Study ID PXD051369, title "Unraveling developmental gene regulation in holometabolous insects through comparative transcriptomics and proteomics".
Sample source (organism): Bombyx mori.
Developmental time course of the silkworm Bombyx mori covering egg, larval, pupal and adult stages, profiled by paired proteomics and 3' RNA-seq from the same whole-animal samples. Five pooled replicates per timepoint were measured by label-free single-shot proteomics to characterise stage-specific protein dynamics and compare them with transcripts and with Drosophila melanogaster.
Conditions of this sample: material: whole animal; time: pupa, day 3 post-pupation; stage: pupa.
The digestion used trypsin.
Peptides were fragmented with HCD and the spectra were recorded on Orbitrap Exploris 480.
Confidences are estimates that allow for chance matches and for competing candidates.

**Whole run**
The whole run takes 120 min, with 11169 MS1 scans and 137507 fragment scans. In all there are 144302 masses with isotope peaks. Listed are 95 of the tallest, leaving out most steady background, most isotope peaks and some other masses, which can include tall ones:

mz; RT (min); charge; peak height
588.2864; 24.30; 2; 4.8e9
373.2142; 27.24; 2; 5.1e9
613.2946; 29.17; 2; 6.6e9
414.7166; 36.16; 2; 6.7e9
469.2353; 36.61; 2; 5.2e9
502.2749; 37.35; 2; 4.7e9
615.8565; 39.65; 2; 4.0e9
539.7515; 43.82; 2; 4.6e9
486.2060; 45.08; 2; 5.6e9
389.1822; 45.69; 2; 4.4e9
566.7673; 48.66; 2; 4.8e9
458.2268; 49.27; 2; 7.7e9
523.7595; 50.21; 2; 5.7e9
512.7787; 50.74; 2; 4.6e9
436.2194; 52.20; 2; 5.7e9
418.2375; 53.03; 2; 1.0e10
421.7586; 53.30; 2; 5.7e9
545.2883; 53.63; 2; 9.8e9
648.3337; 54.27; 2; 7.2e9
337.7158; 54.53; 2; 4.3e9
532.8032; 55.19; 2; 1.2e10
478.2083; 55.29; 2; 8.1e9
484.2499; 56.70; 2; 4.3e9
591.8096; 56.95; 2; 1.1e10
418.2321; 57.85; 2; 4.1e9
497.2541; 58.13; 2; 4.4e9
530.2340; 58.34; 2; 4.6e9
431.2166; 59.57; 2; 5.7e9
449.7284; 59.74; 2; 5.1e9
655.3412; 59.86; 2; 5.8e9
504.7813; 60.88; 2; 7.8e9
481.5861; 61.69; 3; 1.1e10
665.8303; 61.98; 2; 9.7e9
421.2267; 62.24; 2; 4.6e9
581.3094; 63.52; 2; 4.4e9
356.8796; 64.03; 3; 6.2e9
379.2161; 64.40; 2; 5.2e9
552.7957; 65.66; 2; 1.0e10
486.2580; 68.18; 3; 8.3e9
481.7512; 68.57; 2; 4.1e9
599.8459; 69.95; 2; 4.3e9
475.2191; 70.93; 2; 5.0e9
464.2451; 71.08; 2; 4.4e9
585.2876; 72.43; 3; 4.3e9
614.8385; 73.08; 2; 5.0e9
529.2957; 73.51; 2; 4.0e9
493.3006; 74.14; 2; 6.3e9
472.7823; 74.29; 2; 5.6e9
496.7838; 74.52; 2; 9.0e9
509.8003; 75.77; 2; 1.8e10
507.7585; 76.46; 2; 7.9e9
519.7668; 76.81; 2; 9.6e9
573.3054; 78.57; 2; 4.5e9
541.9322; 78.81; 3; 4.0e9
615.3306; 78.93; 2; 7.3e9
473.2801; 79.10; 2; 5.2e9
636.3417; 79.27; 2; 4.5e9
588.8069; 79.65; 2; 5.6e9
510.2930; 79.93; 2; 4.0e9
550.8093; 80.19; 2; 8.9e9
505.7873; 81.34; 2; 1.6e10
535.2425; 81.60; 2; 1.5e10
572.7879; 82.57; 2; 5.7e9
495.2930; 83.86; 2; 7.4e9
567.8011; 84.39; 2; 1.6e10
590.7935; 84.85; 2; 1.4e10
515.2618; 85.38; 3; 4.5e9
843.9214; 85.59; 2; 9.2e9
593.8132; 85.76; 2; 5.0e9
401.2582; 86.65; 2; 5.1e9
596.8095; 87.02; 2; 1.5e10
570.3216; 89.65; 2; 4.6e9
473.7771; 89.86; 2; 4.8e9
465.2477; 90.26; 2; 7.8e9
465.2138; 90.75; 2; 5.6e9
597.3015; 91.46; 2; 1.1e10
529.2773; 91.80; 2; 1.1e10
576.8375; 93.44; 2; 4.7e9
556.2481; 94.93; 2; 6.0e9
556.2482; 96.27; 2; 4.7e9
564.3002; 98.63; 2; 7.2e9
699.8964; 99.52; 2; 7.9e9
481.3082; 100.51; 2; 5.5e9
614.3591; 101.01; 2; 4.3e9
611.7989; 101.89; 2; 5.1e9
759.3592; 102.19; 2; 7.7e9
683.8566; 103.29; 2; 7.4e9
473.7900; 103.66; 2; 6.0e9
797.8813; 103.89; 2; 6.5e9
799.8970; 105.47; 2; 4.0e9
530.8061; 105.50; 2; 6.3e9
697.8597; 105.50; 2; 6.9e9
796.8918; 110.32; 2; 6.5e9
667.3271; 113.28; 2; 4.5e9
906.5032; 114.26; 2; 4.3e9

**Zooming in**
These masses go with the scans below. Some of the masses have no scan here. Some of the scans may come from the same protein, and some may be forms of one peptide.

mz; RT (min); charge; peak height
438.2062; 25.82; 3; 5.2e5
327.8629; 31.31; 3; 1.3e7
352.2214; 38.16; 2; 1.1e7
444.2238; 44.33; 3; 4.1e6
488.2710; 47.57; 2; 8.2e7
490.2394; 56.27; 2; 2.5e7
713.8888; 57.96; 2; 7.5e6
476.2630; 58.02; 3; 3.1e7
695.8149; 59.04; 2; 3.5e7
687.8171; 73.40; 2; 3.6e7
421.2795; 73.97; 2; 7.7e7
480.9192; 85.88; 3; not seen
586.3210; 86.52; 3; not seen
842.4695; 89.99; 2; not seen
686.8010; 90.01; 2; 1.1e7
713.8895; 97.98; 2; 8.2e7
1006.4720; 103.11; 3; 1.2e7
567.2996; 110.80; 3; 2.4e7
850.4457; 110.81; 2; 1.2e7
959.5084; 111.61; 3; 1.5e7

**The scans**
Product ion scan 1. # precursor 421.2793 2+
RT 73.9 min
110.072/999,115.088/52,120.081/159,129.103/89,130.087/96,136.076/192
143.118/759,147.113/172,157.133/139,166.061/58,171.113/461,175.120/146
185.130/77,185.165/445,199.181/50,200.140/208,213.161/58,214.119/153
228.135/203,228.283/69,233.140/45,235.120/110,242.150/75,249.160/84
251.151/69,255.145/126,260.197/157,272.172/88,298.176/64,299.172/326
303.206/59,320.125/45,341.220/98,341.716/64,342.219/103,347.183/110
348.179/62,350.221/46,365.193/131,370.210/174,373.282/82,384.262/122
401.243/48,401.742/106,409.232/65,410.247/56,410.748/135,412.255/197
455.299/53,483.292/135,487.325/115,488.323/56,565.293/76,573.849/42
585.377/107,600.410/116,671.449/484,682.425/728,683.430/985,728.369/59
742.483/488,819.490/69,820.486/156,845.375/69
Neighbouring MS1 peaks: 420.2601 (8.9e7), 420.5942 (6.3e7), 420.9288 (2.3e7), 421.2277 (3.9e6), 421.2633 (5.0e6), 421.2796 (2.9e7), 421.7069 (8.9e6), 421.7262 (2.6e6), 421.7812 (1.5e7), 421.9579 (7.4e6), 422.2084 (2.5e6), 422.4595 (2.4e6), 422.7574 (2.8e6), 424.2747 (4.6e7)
Annotated peaks: 129.103 = y1-H2O, 130.087 = y1-NH3, 143.118 = a2, 147.113 = y1, 171.113 = b2, 242.150 = b3, 260.197 = y2, 299.172 = ALN internal, 341.220 = LNI internal, 370.210 = AALN internal, 373.282 = y3, 412.255 = ALNI internal, 487.325 = y4, 600.410 = y5, 671.449 = y6, 742.483 = y7
Sequences that fit: {"VAALNILK": "98%"}
Protein: Rieske domain-containing protein (A0A8R2AIR2)

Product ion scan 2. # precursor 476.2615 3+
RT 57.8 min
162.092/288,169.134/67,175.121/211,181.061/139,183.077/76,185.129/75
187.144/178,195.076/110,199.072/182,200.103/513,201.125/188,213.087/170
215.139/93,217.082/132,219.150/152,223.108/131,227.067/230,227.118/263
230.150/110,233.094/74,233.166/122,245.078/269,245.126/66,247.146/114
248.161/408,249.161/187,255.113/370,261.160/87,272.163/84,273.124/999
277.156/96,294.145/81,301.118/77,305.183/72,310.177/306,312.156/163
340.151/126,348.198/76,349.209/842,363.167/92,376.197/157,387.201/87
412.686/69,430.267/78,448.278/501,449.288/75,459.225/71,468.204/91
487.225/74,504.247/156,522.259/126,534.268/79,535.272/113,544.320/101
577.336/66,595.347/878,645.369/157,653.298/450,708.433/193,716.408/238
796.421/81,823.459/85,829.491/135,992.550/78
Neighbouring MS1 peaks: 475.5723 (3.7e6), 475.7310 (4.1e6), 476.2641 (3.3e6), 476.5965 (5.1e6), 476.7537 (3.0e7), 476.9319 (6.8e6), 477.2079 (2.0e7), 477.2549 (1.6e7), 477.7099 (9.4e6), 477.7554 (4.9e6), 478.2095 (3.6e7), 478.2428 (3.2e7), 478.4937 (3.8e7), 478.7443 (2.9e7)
Annotated peaks: 175.121 = y1, 223.108 = a2, 233.094 = b2-H2O, 294.145 = a3, 544.320 = y5, 645.369 = y6, 716.408 = y7, 829.491 = y8, 992.550 = y9
Sequences that fit: {"YSALYLATGSKPR": "90%"}
Protein: Rieske domain-containing protein (A0A8R2AIR2)

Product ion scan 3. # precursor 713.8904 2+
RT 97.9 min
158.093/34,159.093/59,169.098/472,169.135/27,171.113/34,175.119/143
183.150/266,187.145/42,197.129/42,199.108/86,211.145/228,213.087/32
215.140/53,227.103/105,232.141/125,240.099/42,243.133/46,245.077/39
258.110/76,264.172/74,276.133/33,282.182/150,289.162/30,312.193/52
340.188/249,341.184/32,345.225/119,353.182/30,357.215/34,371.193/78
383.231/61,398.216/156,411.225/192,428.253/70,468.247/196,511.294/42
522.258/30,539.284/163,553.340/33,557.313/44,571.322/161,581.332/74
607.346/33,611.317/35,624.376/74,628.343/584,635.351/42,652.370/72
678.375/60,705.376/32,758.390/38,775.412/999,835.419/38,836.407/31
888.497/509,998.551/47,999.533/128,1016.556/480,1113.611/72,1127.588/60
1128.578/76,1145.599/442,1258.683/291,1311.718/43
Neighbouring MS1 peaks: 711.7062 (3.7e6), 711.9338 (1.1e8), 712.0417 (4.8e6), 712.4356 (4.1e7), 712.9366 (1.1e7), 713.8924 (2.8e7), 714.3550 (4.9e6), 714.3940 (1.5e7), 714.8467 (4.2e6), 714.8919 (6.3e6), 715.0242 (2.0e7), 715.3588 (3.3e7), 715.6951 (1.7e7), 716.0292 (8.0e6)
Annotated peaks: 158.093 = y1-NH3, 169.098 = b2, 171.113 = IG internal, 175.119 = y1, 183.150 = PL-CO internal, 199.108 = PE-CO internal, 211.145 = PL internal, 215.140 = LE-CO internal, 227.103 = PE internal, 232.141 = y2, 240.099 = EQ-H2O internal, 243.133 = LE internal, 258.110 = EQ internal, 264.172 = b3-H2O, 282.182 = b3, 340.188 = PLE internal, 345.225 = y3, 353.182 = LEQ-H2O internal, 371.193 = LEQ internal, 383.231 = a4, 411.225 = b4, 468.247 = PLEQ internal, 522.258 = b5-NH3, 539.284 = b5, 571.322 = y5, 581.332 = PLEQI internal, 611.317 = y6-NH3, 624.376 = a6, 628.343 = y6, 652.370 = b6, 678.375 = y12++, 705.376 = p-NH3++, 758.390 = y7-NH3, 775.412 = y7, 888.497 = y8, 998.551 = y9-H2O, 999.533 = y9-NH3, 1016.556 = y9, 1127.588 = y10-H2O, 1128.578 = y10-NH3, 1145.599 = y10, 1258.683 = y11
Sequences that fit: {"APLEQIFGPEIGR": "99%"}
Protein: Rieske domain-containing protein (A0A8R2AIR2)

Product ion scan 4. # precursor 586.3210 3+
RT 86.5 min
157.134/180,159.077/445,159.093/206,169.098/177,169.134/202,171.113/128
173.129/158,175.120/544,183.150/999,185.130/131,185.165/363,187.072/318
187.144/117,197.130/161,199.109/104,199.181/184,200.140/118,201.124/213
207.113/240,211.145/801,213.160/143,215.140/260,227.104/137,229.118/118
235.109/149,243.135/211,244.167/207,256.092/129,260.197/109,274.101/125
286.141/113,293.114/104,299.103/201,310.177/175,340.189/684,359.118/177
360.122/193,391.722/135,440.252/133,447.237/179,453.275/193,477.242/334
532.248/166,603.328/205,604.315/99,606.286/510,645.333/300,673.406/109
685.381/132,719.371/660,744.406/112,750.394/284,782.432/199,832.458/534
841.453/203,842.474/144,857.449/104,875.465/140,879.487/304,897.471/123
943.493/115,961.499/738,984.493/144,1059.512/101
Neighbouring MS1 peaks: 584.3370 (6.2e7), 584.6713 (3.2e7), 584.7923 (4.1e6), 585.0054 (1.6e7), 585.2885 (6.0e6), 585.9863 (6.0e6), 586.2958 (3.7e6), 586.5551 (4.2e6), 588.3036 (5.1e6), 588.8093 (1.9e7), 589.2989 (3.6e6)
Annotated peaks: 175.120 = y1, 215.140 = a2, 243.135 = b2, 391.722 = y6++, 440.252 = y7++, 477.242 = b4, 685.381 = y5, 782.432 = y6, 879.487 = y7
Sequences that fit: {"IEAYISSLPPPYHLR with an M+1 precursor": "75%"}
Protein: Adenosine deaminase acting on RNA variant A (ADAR, A0A6H1NPS1), if the peptide is right

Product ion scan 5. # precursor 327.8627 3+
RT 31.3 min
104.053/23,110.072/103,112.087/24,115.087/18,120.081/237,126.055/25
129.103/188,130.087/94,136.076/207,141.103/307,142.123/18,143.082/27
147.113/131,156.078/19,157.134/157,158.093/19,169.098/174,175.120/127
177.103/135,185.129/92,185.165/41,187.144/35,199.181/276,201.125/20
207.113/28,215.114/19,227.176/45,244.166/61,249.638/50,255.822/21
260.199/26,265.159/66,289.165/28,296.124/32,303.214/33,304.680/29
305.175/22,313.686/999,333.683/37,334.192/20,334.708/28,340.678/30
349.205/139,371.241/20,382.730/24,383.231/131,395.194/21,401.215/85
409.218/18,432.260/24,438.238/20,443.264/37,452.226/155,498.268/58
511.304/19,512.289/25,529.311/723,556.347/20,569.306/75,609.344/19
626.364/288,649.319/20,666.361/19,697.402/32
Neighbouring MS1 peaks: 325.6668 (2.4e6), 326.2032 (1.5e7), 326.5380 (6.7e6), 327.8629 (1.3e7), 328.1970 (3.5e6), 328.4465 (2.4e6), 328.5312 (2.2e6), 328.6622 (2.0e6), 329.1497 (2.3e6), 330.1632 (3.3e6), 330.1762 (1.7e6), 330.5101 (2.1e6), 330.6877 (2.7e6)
Annotated peaks: no ion series assigned
Sequences that fit: no reliable match

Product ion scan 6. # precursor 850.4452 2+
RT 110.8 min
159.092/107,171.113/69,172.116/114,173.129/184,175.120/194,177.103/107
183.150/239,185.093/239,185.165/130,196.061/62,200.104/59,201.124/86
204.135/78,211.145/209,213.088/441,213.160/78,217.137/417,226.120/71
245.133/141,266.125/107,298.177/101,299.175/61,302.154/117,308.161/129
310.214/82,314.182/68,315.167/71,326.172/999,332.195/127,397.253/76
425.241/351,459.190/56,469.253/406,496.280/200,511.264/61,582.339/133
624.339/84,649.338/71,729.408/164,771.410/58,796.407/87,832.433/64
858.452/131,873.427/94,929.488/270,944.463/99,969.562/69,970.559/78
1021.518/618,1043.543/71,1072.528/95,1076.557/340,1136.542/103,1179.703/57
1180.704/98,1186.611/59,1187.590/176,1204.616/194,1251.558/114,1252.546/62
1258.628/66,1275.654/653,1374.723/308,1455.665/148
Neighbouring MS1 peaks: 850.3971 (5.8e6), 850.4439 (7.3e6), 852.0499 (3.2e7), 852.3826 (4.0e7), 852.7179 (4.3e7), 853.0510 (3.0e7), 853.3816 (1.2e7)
Annotated peaks: 171.113 = VA internal, 183.150 = PI-CO internal, 185.093 = a2, 185.165 = IV-CO internal, 200.104 = AQ internal, 204.135 = y2, 211.145 = PI internal, 213.088 = b2, 213.160 = IV internal, 266.125 = HQ internal, 298.177 = a3, 299.175 = VAQ internal, 308.161 = b3-H2O, 310.214 = PIV internal, 314.182 = y3-H2O, 315.167 = y3-NH3, 326.172 = b3, 332.195 = y3, 425.241 = b4, 469.253 = y4, 496.280 = b5, 582.339 = y5, 624.339 = b6, 729.408 = y6, 771.410 = b7, 858.452 = y7, 929.488 = y8, 1076.557 = y9, 1186.611 = y10-H2O, 1187.590 = y10-NH3, 1204.616 = y10, 1258.628 = y11-NH3, 1275.654 = y11, 1374.723 = y12
Sequences that fit: {"DPIVAQFAEFLHQGK": "99%"}
Protein: Rieske domain-containing protein (A0A8R2AIR2)

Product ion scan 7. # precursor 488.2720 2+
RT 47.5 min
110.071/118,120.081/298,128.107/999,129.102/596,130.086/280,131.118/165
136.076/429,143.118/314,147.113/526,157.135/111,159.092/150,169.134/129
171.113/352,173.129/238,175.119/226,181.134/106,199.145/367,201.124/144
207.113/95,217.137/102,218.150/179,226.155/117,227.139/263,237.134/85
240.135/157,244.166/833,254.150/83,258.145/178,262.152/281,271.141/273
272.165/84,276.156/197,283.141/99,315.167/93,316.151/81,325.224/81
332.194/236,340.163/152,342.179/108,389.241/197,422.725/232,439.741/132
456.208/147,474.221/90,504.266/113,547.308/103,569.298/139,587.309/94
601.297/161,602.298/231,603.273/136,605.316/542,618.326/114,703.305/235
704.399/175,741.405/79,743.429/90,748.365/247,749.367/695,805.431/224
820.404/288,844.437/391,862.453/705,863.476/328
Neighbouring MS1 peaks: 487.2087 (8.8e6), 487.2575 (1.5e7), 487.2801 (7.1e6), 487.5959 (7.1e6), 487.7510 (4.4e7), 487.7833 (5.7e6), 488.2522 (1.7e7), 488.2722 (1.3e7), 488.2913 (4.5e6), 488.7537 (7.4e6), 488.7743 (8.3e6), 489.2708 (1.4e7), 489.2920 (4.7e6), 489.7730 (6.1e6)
Annotated peaks: 129.102 = y1-H2O, 130.086 = y1-NH3, 143.118 = a2, 147.113 = y1, 171.113 = b2, 244.166 = a3, 254.150 = b3-H2O, 258.145 = y2-H2O, 276.156 = y2, 316.151 = VTD internal, 389.241 = y3, 422.725 = y8-H2O++, 504.266 = y4, 569.298 = b6-H2O, 587.309 = b6, 605.316 = y5, 805.431 = y7, 844.437 = y8-H2O, 862.453 = y8
Sequences that fit: {"IGTVTDIEK": "99%"}
Protein: Rieske domain-containing protein (A0A8R2AIR2)

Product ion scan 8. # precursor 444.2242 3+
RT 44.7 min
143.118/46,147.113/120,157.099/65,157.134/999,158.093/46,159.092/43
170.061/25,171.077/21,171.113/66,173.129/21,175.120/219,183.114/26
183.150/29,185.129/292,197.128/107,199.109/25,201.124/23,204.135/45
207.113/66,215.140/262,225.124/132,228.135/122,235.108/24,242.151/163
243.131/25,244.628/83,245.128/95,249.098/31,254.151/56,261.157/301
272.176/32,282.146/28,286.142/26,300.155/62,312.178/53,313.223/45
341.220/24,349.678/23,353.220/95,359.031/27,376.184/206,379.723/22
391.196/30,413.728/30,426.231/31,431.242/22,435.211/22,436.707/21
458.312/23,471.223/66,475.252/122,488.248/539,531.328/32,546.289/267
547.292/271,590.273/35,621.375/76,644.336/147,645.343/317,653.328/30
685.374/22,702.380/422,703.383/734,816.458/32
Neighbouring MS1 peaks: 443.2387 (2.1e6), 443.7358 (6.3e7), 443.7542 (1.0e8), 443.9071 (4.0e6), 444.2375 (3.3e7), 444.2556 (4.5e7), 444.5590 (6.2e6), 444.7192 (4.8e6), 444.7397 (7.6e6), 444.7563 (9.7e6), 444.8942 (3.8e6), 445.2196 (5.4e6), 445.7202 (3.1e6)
Annotated peaks: no ion series assigned
Sequences that fit: not identified
A peptide near this m/z would explain some peaks: ALGVAVDGGK (2+, m/z 443.75): 147.113 = y1, 185.129 = b2, 204.135 = y2, 242.151 = b3, 261.157 = y3, 341.220 = b4, 376.184 = y4, 475.252 = y5, 546.289 = y6, 702.380 = y8

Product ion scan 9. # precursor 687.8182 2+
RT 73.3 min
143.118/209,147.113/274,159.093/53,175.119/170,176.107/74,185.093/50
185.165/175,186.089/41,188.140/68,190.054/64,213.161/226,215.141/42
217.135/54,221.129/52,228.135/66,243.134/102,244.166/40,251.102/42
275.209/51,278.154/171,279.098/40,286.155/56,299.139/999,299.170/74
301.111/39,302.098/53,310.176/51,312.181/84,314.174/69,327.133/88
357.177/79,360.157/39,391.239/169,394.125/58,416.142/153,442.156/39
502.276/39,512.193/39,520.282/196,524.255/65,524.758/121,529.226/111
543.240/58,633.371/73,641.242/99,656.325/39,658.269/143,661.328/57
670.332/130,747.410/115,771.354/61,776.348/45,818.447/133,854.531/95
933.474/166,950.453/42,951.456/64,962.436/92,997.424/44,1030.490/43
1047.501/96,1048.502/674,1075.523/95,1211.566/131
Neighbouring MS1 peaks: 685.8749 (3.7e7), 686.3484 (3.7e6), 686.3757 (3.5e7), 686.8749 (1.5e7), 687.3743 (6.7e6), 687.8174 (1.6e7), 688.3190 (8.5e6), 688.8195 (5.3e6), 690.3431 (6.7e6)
Annotated peaks: 147.113 = y1, 186.089 = AN internal, 215.141 = IE-CO internal, 228.135 = NI internal, 243.134 = IE internal, 251.102 = YD-CO internal, 278.154 = y2, 279.098 = YD internal, 299.139 = a2, 302.098 = DDA internal, 327.133 = b2, 357.177 = NIE internal, 391.239 = y3, 394.125 = YDD internal, 416.142 = DDAN internal, 502.276 = y4-H2O, 520.282 = y4, 524.758 = y9++, 633.371 = y5, 747.410 = y6, 818.447 = y7, 933.474 = y8, 1030.490 = y9-H2O, 1048.502 = y9, 1211.566 = y10
Sequences that fit: {"YYDDANIEIMK": "99%"}
Protein: Rieske domain-containing protein (A0A8R2AIR2)

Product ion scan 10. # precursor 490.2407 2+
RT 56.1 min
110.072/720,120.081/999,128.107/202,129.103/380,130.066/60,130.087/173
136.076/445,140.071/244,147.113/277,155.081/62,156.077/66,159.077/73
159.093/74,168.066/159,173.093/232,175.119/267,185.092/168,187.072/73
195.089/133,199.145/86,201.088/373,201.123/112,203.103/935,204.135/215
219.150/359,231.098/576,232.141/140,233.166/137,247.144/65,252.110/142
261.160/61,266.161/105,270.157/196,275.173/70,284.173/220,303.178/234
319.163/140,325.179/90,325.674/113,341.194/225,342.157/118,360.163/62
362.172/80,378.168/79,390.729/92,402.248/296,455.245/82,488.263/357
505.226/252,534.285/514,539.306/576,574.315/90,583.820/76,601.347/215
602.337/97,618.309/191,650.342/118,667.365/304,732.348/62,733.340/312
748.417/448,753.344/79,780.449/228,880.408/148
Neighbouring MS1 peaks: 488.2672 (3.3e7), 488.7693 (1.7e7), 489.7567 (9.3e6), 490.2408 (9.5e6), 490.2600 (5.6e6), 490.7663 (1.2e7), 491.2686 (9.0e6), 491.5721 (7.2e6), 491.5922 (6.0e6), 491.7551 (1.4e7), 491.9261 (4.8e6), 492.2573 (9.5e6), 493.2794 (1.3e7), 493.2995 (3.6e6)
Annotated peaks: 120.081 = imm F, 129.103 = y1-H2O, 130.087 = y1-NH3, 147.113 = y1, 204.135 = y2, 219.150 = a2, 247.144 = b2, 319.163 = y3, 362.172 = b3, 505.226 = y5, 618.309 = y6, 733.340 = y7, 880.408 = y8
Sequences that fit: {"VFDIGEDGK": "99%"}
Protein: Rieske domain-containing protein (A0A8R2AIR2)
Probably mixed in: TEFLFGHK (2+, m/z 489.76): 231.098 = b2, 284.173 = y2, 341.194 = y3, 378.168 = b3, 488.263 = y4, 601.347 = y5, 748.417 = y6

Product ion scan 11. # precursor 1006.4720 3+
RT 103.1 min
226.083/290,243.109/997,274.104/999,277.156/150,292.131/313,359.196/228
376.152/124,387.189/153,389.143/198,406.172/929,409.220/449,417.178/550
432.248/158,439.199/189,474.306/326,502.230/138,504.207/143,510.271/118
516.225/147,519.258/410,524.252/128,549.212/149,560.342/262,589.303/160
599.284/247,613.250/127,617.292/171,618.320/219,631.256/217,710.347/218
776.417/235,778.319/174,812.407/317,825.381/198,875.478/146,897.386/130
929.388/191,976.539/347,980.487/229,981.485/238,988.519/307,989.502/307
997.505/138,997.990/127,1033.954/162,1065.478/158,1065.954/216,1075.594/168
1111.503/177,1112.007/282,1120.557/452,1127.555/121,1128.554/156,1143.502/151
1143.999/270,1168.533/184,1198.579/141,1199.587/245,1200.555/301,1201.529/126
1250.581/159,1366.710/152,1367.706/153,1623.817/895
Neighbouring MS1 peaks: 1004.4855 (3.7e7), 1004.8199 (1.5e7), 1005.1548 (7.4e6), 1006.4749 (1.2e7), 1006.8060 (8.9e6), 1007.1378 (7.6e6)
Annotated peaks: 274.104 = b3, 359.196 = a4, 387.189 = b4, 417.178 = DFPG internal, 432.248 = y4, 504.207 = PGFDS internal, 516.225 = b5, 549.212 = PC[Carbamidomethyl]YQ internal, 560.342 = y5, 613.250 = b6-H2O, 617.292 = PGFDSL internal, 631.256 = b6, 776.417 = y7, 778.319 = b7, 812.407 = y14++, 875.478 = y8, 976.539 = y9, 1075.594 = y10, 1120.557 = y20++, 1366.710 = y12, 1367.706 = y12 13C, 1623.817 = y14
Sequences that fit: {"TGDIEDFPGFDSLPC[Carbamidomethyl]YQVTVTDKGEVK": "99%"}
Protein: Rieske domain-containing protein (A0A8R2AIR2)

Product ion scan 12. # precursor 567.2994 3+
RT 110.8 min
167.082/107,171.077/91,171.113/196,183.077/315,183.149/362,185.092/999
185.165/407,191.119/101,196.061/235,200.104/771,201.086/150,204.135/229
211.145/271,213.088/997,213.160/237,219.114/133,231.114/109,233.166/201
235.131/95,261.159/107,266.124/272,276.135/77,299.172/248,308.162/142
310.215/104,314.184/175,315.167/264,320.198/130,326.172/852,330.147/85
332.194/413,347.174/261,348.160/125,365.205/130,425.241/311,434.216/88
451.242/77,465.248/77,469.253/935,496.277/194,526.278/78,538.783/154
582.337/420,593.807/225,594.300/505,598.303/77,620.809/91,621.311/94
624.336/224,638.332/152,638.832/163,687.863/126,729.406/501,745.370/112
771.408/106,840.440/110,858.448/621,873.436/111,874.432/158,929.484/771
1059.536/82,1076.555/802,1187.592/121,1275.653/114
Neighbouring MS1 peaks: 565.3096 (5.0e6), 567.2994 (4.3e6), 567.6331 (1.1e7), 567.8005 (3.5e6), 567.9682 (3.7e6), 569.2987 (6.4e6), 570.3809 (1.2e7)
Same neutral mass as scan 6, in a different charge state and at about the same time. Recurring here: scan 6's y3, y4, y5, y6, y7, y8, y9 and y11.
Annotated peaks: 171.113 = VA internal, 183.077 = AE-H2O internal, 183.149 = PI-CO internal, 185.092 = a2, 185.165 = IV-CO internal, 191.119 = FA-CO internal, 200.104 = AQ internal, 201.086 = AE internal, 204.135 = y2, 211.145 = PI internal, 213.088 = b2, 213.160 = IV internal, 219.114 = FA internal, 233.166 = FL-CO internal, 235.131 = y4++, 261.159 = FL internal, 266.124 = HQ internal, 276.135 = QF internal, 299.172 = VAQ internal, 308.162 = b3-H2O, 310.215 = PIV internal, 314.184 = y3-H2O, 315.167 = y3-NH3, 326.172 = b3, 332.194 = y3, 347.174 = AQF internal, 365.205 = y6++, 425.241 = b4, 451.242 = y4-H2O, 465.248 = y8++, 469.253 = y4, 496.277 = b5, 526.278 = FLHQ internal, 538.783 = y9++, 582.337 = y5, 593.807 = y10-H2O++, 594.300 = y10-NH3++, 624.336 = b6, 638.332 = y11++, 638.832 = y11++ 13C, 687.863 = y12++, 729.406 = y6, 771.408 = b7, 840.440 = y7-H2O, 858.448 = y7, 929.484 = y8, 1059.536 = y9-NH3, 1076.555 = y9, 1187.592 = y10-NH3, 1275.653 = y11
Sequences that fit: {"DPIVAQFAEFLHQGK": "99%"}
Protein: Rieske domain-containing protein (A0A8R2AIR2)

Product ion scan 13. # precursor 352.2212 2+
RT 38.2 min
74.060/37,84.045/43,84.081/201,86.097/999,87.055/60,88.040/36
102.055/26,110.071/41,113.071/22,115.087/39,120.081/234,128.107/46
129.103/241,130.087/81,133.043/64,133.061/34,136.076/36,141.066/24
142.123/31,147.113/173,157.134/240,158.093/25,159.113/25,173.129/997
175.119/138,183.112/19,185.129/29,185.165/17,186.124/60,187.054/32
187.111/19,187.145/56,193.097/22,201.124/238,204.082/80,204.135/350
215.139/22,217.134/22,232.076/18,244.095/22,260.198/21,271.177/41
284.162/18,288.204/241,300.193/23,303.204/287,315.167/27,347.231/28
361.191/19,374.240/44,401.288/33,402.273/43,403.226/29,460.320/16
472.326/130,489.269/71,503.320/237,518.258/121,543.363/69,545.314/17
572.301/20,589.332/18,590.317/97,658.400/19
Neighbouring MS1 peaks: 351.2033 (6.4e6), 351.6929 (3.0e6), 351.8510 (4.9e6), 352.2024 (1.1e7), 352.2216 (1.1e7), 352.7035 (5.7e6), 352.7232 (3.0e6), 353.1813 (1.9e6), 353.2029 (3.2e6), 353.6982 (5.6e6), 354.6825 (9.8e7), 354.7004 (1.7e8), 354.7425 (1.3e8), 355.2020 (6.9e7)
Annotated peaks: 74.060 = imm T, 84.081 = imm K-NH3, 86.097 = imm L/I, 129.103 = y1-H2O, 130.087 = y1-NH3, 147.113 = y1, 173.129 = a2, 183.112 = b2-H2O, 186.124 = y2-H2O, 187.111 = y2-NH3, 187.145 = IT-CO internal, 201.124 = b2, 204.135 = y2, 215.139 = IT internal, 284.162 = b3-H2O, 300.193 = y6-NH3++, 303.204 = y3, 402.273 = y4, 503.320 = y5
Sequences that fit: {"SITVVGK": "90%"}
Protein: Rieske domain-containing protein (A0A8R2AIR2)

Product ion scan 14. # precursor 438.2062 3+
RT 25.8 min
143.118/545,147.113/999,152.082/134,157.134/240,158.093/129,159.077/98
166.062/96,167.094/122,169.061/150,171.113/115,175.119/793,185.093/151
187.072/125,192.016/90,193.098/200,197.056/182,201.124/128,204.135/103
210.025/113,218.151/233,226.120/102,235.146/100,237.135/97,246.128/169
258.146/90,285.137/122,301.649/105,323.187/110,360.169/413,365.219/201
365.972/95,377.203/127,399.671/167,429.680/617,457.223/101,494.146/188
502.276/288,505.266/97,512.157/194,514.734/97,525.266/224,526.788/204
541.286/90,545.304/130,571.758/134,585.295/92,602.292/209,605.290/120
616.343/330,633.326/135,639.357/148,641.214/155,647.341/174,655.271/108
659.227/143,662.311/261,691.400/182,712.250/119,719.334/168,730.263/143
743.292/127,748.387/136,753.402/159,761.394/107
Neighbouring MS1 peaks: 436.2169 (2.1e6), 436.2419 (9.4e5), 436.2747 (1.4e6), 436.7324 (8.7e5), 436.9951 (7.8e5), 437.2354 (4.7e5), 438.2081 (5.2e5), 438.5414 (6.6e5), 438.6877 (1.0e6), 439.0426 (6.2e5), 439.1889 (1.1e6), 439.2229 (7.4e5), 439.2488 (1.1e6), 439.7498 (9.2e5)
Annotated peaks: 143.118 = a2, 158.093 = y1-NH3, 171.113 = b2, 175.119 = y1, 377.203 = y7++, 457.223 = y8++, 514.734 = y9++, 545.304 = y5, 571.758 = y10++, 616.343 = y6, 753.402 = y7
Sequences that fit: {"AVNDC[Carbamidomethyl]HAEVAAR": "99%"}
Protein: Adenosine deaminase acting on RNA variant A (ADAR, A0A6H1NPS1)

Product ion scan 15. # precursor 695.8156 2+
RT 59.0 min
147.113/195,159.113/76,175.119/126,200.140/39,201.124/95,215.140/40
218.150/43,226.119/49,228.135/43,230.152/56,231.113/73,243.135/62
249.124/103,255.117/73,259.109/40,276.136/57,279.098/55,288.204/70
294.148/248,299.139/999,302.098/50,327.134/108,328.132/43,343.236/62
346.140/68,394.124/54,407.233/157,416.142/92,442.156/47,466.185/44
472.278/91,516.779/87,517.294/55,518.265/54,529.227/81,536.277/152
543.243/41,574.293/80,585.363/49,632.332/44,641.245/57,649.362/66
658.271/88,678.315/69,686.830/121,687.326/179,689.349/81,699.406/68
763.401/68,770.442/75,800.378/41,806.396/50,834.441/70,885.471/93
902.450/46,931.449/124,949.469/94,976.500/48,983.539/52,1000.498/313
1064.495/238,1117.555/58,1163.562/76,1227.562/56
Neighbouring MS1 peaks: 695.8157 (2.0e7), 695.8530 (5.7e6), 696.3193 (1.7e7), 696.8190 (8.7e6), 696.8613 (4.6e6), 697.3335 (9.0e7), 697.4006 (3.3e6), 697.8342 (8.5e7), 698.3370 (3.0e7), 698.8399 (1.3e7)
Against scan 9, the neutral mass is about 15.99 Da heavier. Shared peaks include scan 9's b2 and y1. Shifted by that mass: that scan's y2 to 294.148, y3 to 407.233, y4 to 536.277, y5 to 649.362, y6 to 763.401.
Annotated peaks: 147.113 = y1, 200.140 = NI-CO internal, 215.140 = IE-CO internal, 228.135 = NI internal, 230.152 = y2-CH4SO, 243.135 = IE internal, 276.136 = y2-H2O, 279.098 = YD internal, 294.148 = y2, 299.139 = a2, 302.098 = DDA internal, 327.134 = b2, 343.236 = y3-CH4SO, 394.124 = YDD internal, 407.233 = y3, 416.142 = DDAN internal, 442.156 = b3, 472.278 = y4-CH4SO, 518.265 = y4-H2O, 536.277 = y4, 585.363 = y5-CH4SO, 632.332 = y5-NH3, 649.362 = y5, 699.406 = y6-CH4SO, 763.401 = y6, 770.442 = y7-CH4SO, 834.441 = y7, 885.471 = y8-CH4SO, 931.449 = y8-H2O, 949.469 = y8, 1000.498 = y9-CH4SO, 1064.495 = y9, 1163.562 = y10-CH4SO, 1227.562 = y10
Sequences that fit: {"YYDDANIEIM[Oxidation]K": "99%"}
Protein: Rieske domain-containing protein (A0A8R2AIR2)

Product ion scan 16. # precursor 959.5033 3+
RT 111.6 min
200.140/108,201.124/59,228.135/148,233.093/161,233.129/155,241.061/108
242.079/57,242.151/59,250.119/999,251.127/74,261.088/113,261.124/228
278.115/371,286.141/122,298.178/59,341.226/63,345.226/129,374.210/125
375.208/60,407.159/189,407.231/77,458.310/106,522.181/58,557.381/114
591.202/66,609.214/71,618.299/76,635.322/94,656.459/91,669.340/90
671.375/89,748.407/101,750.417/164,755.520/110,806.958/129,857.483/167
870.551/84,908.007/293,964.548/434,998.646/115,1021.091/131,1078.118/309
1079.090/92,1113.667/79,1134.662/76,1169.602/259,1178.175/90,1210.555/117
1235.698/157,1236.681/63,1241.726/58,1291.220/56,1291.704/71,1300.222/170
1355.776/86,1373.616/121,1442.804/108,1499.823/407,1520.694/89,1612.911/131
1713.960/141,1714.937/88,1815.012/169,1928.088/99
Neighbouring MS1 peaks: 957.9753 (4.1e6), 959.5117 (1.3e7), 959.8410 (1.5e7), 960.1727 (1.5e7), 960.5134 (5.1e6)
Annotated peaks: 200.140 = IN-CO internal, 201.124 = SI internal, 228.135 = IN internal, 250.119 = a2, 261.088 = b2-NH3, 278.115 = b2, 345.226 = y3, 407.159 = b3, 458.310 = y4, 522.181 = b4, 557.381 = y5, 591.202 = b5-H2O, 609.214 = b5, 750.417 = y14++, 755.520 = y7, 806.958 = y15++, 857.483 = y16++, 870.551 = y8, 908.007 = y17++, 964.548 = y18++, 998.646 = y9, 1021.091 = y19++, 1078.118 = y20++, 1113.667 = y10, 1134.662 = y21++, 1178.175 = y22++, 1235.698 = y23++, 1241.726 = y11, 1291.704 = y24-NH3++, 1300.222 = y24++, 1355.776 = y12, 1442.804 = y13, 1499.823 = y14, 1612.911 = y15, 1713.960 = y16, 1815.012 = y17, 1928.088 = y18
Sequences that fit: {"NYEDSINILTTLGSNQDKDVVVLGLR": "99%"}
Protein: Rieske domain-containing protein (A0A8R2AIR2)

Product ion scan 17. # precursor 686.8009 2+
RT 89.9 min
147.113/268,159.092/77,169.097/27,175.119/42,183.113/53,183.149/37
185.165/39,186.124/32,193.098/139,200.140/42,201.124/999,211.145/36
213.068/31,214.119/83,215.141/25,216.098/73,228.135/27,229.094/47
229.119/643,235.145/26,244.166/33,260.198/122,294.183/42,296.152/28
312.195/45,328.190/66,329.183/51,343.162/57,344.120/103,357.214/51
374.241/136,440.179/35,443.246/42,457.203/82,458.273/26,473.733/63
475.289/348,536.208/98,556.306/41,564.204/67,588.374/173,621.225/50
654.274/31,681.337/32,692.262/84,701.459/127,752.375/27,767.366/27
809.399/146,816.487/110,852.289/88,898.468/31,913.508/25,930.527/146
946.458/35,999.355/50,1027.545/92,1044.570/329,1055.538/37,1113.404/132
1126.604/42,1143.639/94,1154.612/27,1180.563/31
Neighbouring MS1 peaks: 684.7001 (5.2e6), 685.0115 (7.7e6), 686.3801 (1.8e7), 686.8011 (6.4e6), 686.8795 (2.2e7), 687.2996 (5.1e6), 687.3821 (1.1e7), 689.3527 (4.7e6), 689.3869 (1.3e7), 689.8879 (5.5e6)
Annotated peaks: 147.113 = y1, 159.092 = imm W, 213.068 = a2, 260.198 = y2, 357.214 = y3-NH3, 374.241 = y3, 473.733 = y8++, 536.208 = a4, 564.204 = b4, 621.225 = b5, 681.337 = y5, 692.262 = b6, 752.375 = y6, 809.399 = y7, 852.289 = b7, 946.458 = y8, 999.355 = b8, 1113.404 = b9
Sequences that fit: {"C[Pyro-carbamidomethyl]PWHGAC[Carbamidomethyl]FNLK": "70%"}
Protein: Rieske domain-containing protein (A0A8R2AIR2), if the peptide is right

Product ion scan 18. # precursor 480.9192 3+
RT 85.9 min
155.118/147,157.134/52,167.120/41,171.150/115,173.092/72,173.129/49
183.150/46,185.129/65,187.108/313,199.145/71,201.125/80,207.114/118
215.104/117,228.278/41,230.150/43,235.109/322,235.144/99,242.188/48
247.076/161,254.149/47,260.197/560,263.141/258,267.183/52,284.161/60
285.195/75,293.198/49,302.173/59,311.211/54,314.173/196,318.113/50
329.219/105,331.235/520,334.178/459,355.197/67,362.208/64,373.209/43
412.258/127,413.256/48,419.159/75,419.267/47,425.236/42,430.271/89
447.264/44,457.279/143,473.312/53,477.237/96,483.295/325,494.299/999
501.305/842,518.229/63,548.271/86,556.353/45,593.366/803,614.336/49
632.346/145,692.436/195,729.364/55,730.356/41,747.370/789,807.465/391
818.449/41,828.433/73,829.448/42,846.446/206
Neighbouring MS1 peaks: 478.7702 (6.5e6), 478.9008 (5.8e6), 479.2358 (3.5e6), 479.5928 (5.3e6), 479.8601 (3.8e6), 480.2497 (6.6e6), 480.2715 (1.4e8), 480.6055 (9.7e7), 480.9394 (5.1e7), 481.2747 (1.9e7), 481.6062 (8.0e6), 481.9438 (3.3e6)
Annotated peaks: no ion series assigned
Sequences that fit: none found
A peptide near this m/z would explain some peaks: KTVTAMDVVYALK (3+, m/z 480.27): 230.150 = b2, 260.197 = y2, 329.219 = b3, 331.235 = y3, 494.299 = y4, 501.305 = b5, 593.366 = y5, 632.346 = b6, 692.436 = y6, 747.370 = b7, 807.465 = y7

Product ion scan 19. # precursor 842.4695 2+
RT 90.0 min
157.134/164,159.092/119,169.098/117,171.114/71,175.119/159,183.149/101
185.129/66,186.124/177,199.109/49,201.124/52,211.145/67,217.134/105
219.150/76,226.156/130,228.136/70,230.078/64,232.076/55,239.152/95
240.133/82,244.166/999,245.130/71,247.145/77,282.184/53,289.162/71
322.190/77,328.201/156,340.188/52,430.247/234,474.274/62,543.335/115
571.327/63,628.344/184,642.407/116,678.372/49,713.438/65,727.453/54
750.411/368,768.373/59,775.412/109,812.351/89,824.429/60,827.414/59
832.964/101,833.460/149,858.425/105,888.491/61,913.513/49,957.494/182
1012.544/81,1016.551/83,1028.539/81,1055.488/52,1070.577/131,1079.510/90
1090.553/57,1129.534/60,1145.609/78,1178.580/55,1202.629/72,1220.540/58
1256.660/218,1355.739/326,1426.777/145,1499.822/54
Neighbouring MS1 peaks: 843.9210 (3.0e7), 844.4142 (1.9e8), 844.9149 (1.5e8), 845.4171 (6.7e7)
Annotated peaks: 175.119 = y1, 239.152 = b2-H2O, 240.133 = b2-NH3, 282.184 = APL internal, 328.201 = b3, 340.188 = PLE internal, 474.274 = y4, 571.327 = y5, 628.344 = y6, 678.372 = y12++, 775.412 = y7, 832.964 = p-H2O++, 833.460 = p-NH3++, 888.491 = y8, 1016.551 = y9, 1145.609 = y10, 1355.739 = y12, 1426.777 = y13
Sequences that fit: {"QKAPLEQIFGPEIGR with an M+1 precursor": "99%"}
Protein: Rieske domain-containing protein (A0A8R2AIR2)

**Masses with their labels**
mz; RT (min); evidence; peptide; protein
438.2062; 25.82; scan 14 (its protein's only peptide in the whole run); AVNDC[Carbamidomethyl]HAEVAAR; ADAR (rests on one peptide)
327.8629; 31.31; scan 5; not assigned; -
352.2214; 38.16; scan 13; SITVVGK; Rieske domain-containing protein (A0A8R2AIR2)
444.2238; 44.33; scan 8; not assigned; -
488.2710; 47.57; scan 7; IGTVTDIEK; Rieske domain-containing protein (A0A8R2AIR2)
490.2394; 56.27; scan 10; VFDIGEDGK; Rieske domain-containing protein (A0A8R2AIR2)
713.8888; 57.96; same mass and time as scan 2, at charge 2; YSALYLATGSKPR; Rieske domain-containing protein (A0A8R2AIR2)
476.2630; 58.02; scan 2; YSALYLATGSKPR; Rieske domain-containing protein (A0A8R2AIR2)
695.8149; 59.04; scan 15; YYDDANIEIM[Oxidation]K; Rieske domain-containing protein (A0A8R2AIR2)
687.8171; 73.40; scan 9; YYDDANIEIMK; Rieske domain-containing protein (A0A8R2AIR2)
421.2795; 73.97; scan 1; VAALNILK; Rieske domain-containing protein (A0A8R2AIR2)
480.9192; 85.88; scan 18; not assigned; -
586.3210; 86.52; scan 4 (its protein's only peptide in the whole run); IEAYISSLPPPYHLR with an M+1 precursor (uncertain); ADAR, if the peptide is right (rests on one peptide)
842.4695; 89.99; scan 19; QKAPLEQIFGPEIGR with an M+1 precursor; Rieske domain-containing protein (A0A8R2AIR2)
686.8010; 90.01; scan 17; C[Pyro-carbamidomethyl]PWHGAC[Carbamidomethyl]FNLK (uncertain); Rieske domain-containing protein (A0A8R2AIR2), if the peptide is right
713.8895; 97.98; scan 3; APLEQIFGPEIGR; Rieske domain-containing protein (A0A8R2AIR2)
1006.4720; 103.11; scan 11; TGDIEDFPGFDSLPC[Carbamidomethyl]YQVTVTDKGEVK; Rieske domain-containing protein (A0A8R2AIR2)
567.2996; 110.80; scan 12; DPIVAQFAEFLHQGK; Rieske domain-containing protein (A0A8R2AIR2)
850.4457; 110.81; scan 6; DPIVAQFAEFLHQGK; Rieske domain-containing protein (A0A8R2AIR2)
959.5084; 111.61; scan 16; NYEDSINILTTLGSNQDKDVVVLGLR; Rieske domain-containing protein (A0A8R2AIR2)

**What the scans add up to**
- Scans 1, 2, 3, 6, 7, 9, 10, 11, 12, 13, 15, 16 and 19: 11 peptides of Rieske domain-containing protein (A0A8R2AIR2). These scans cover residues 101-109, 156-182, 254-262, 270-280, 304-316, 333-358, 374-395, 512-519 and 581-595 of its 614 residues. Scan 17 may belong here too.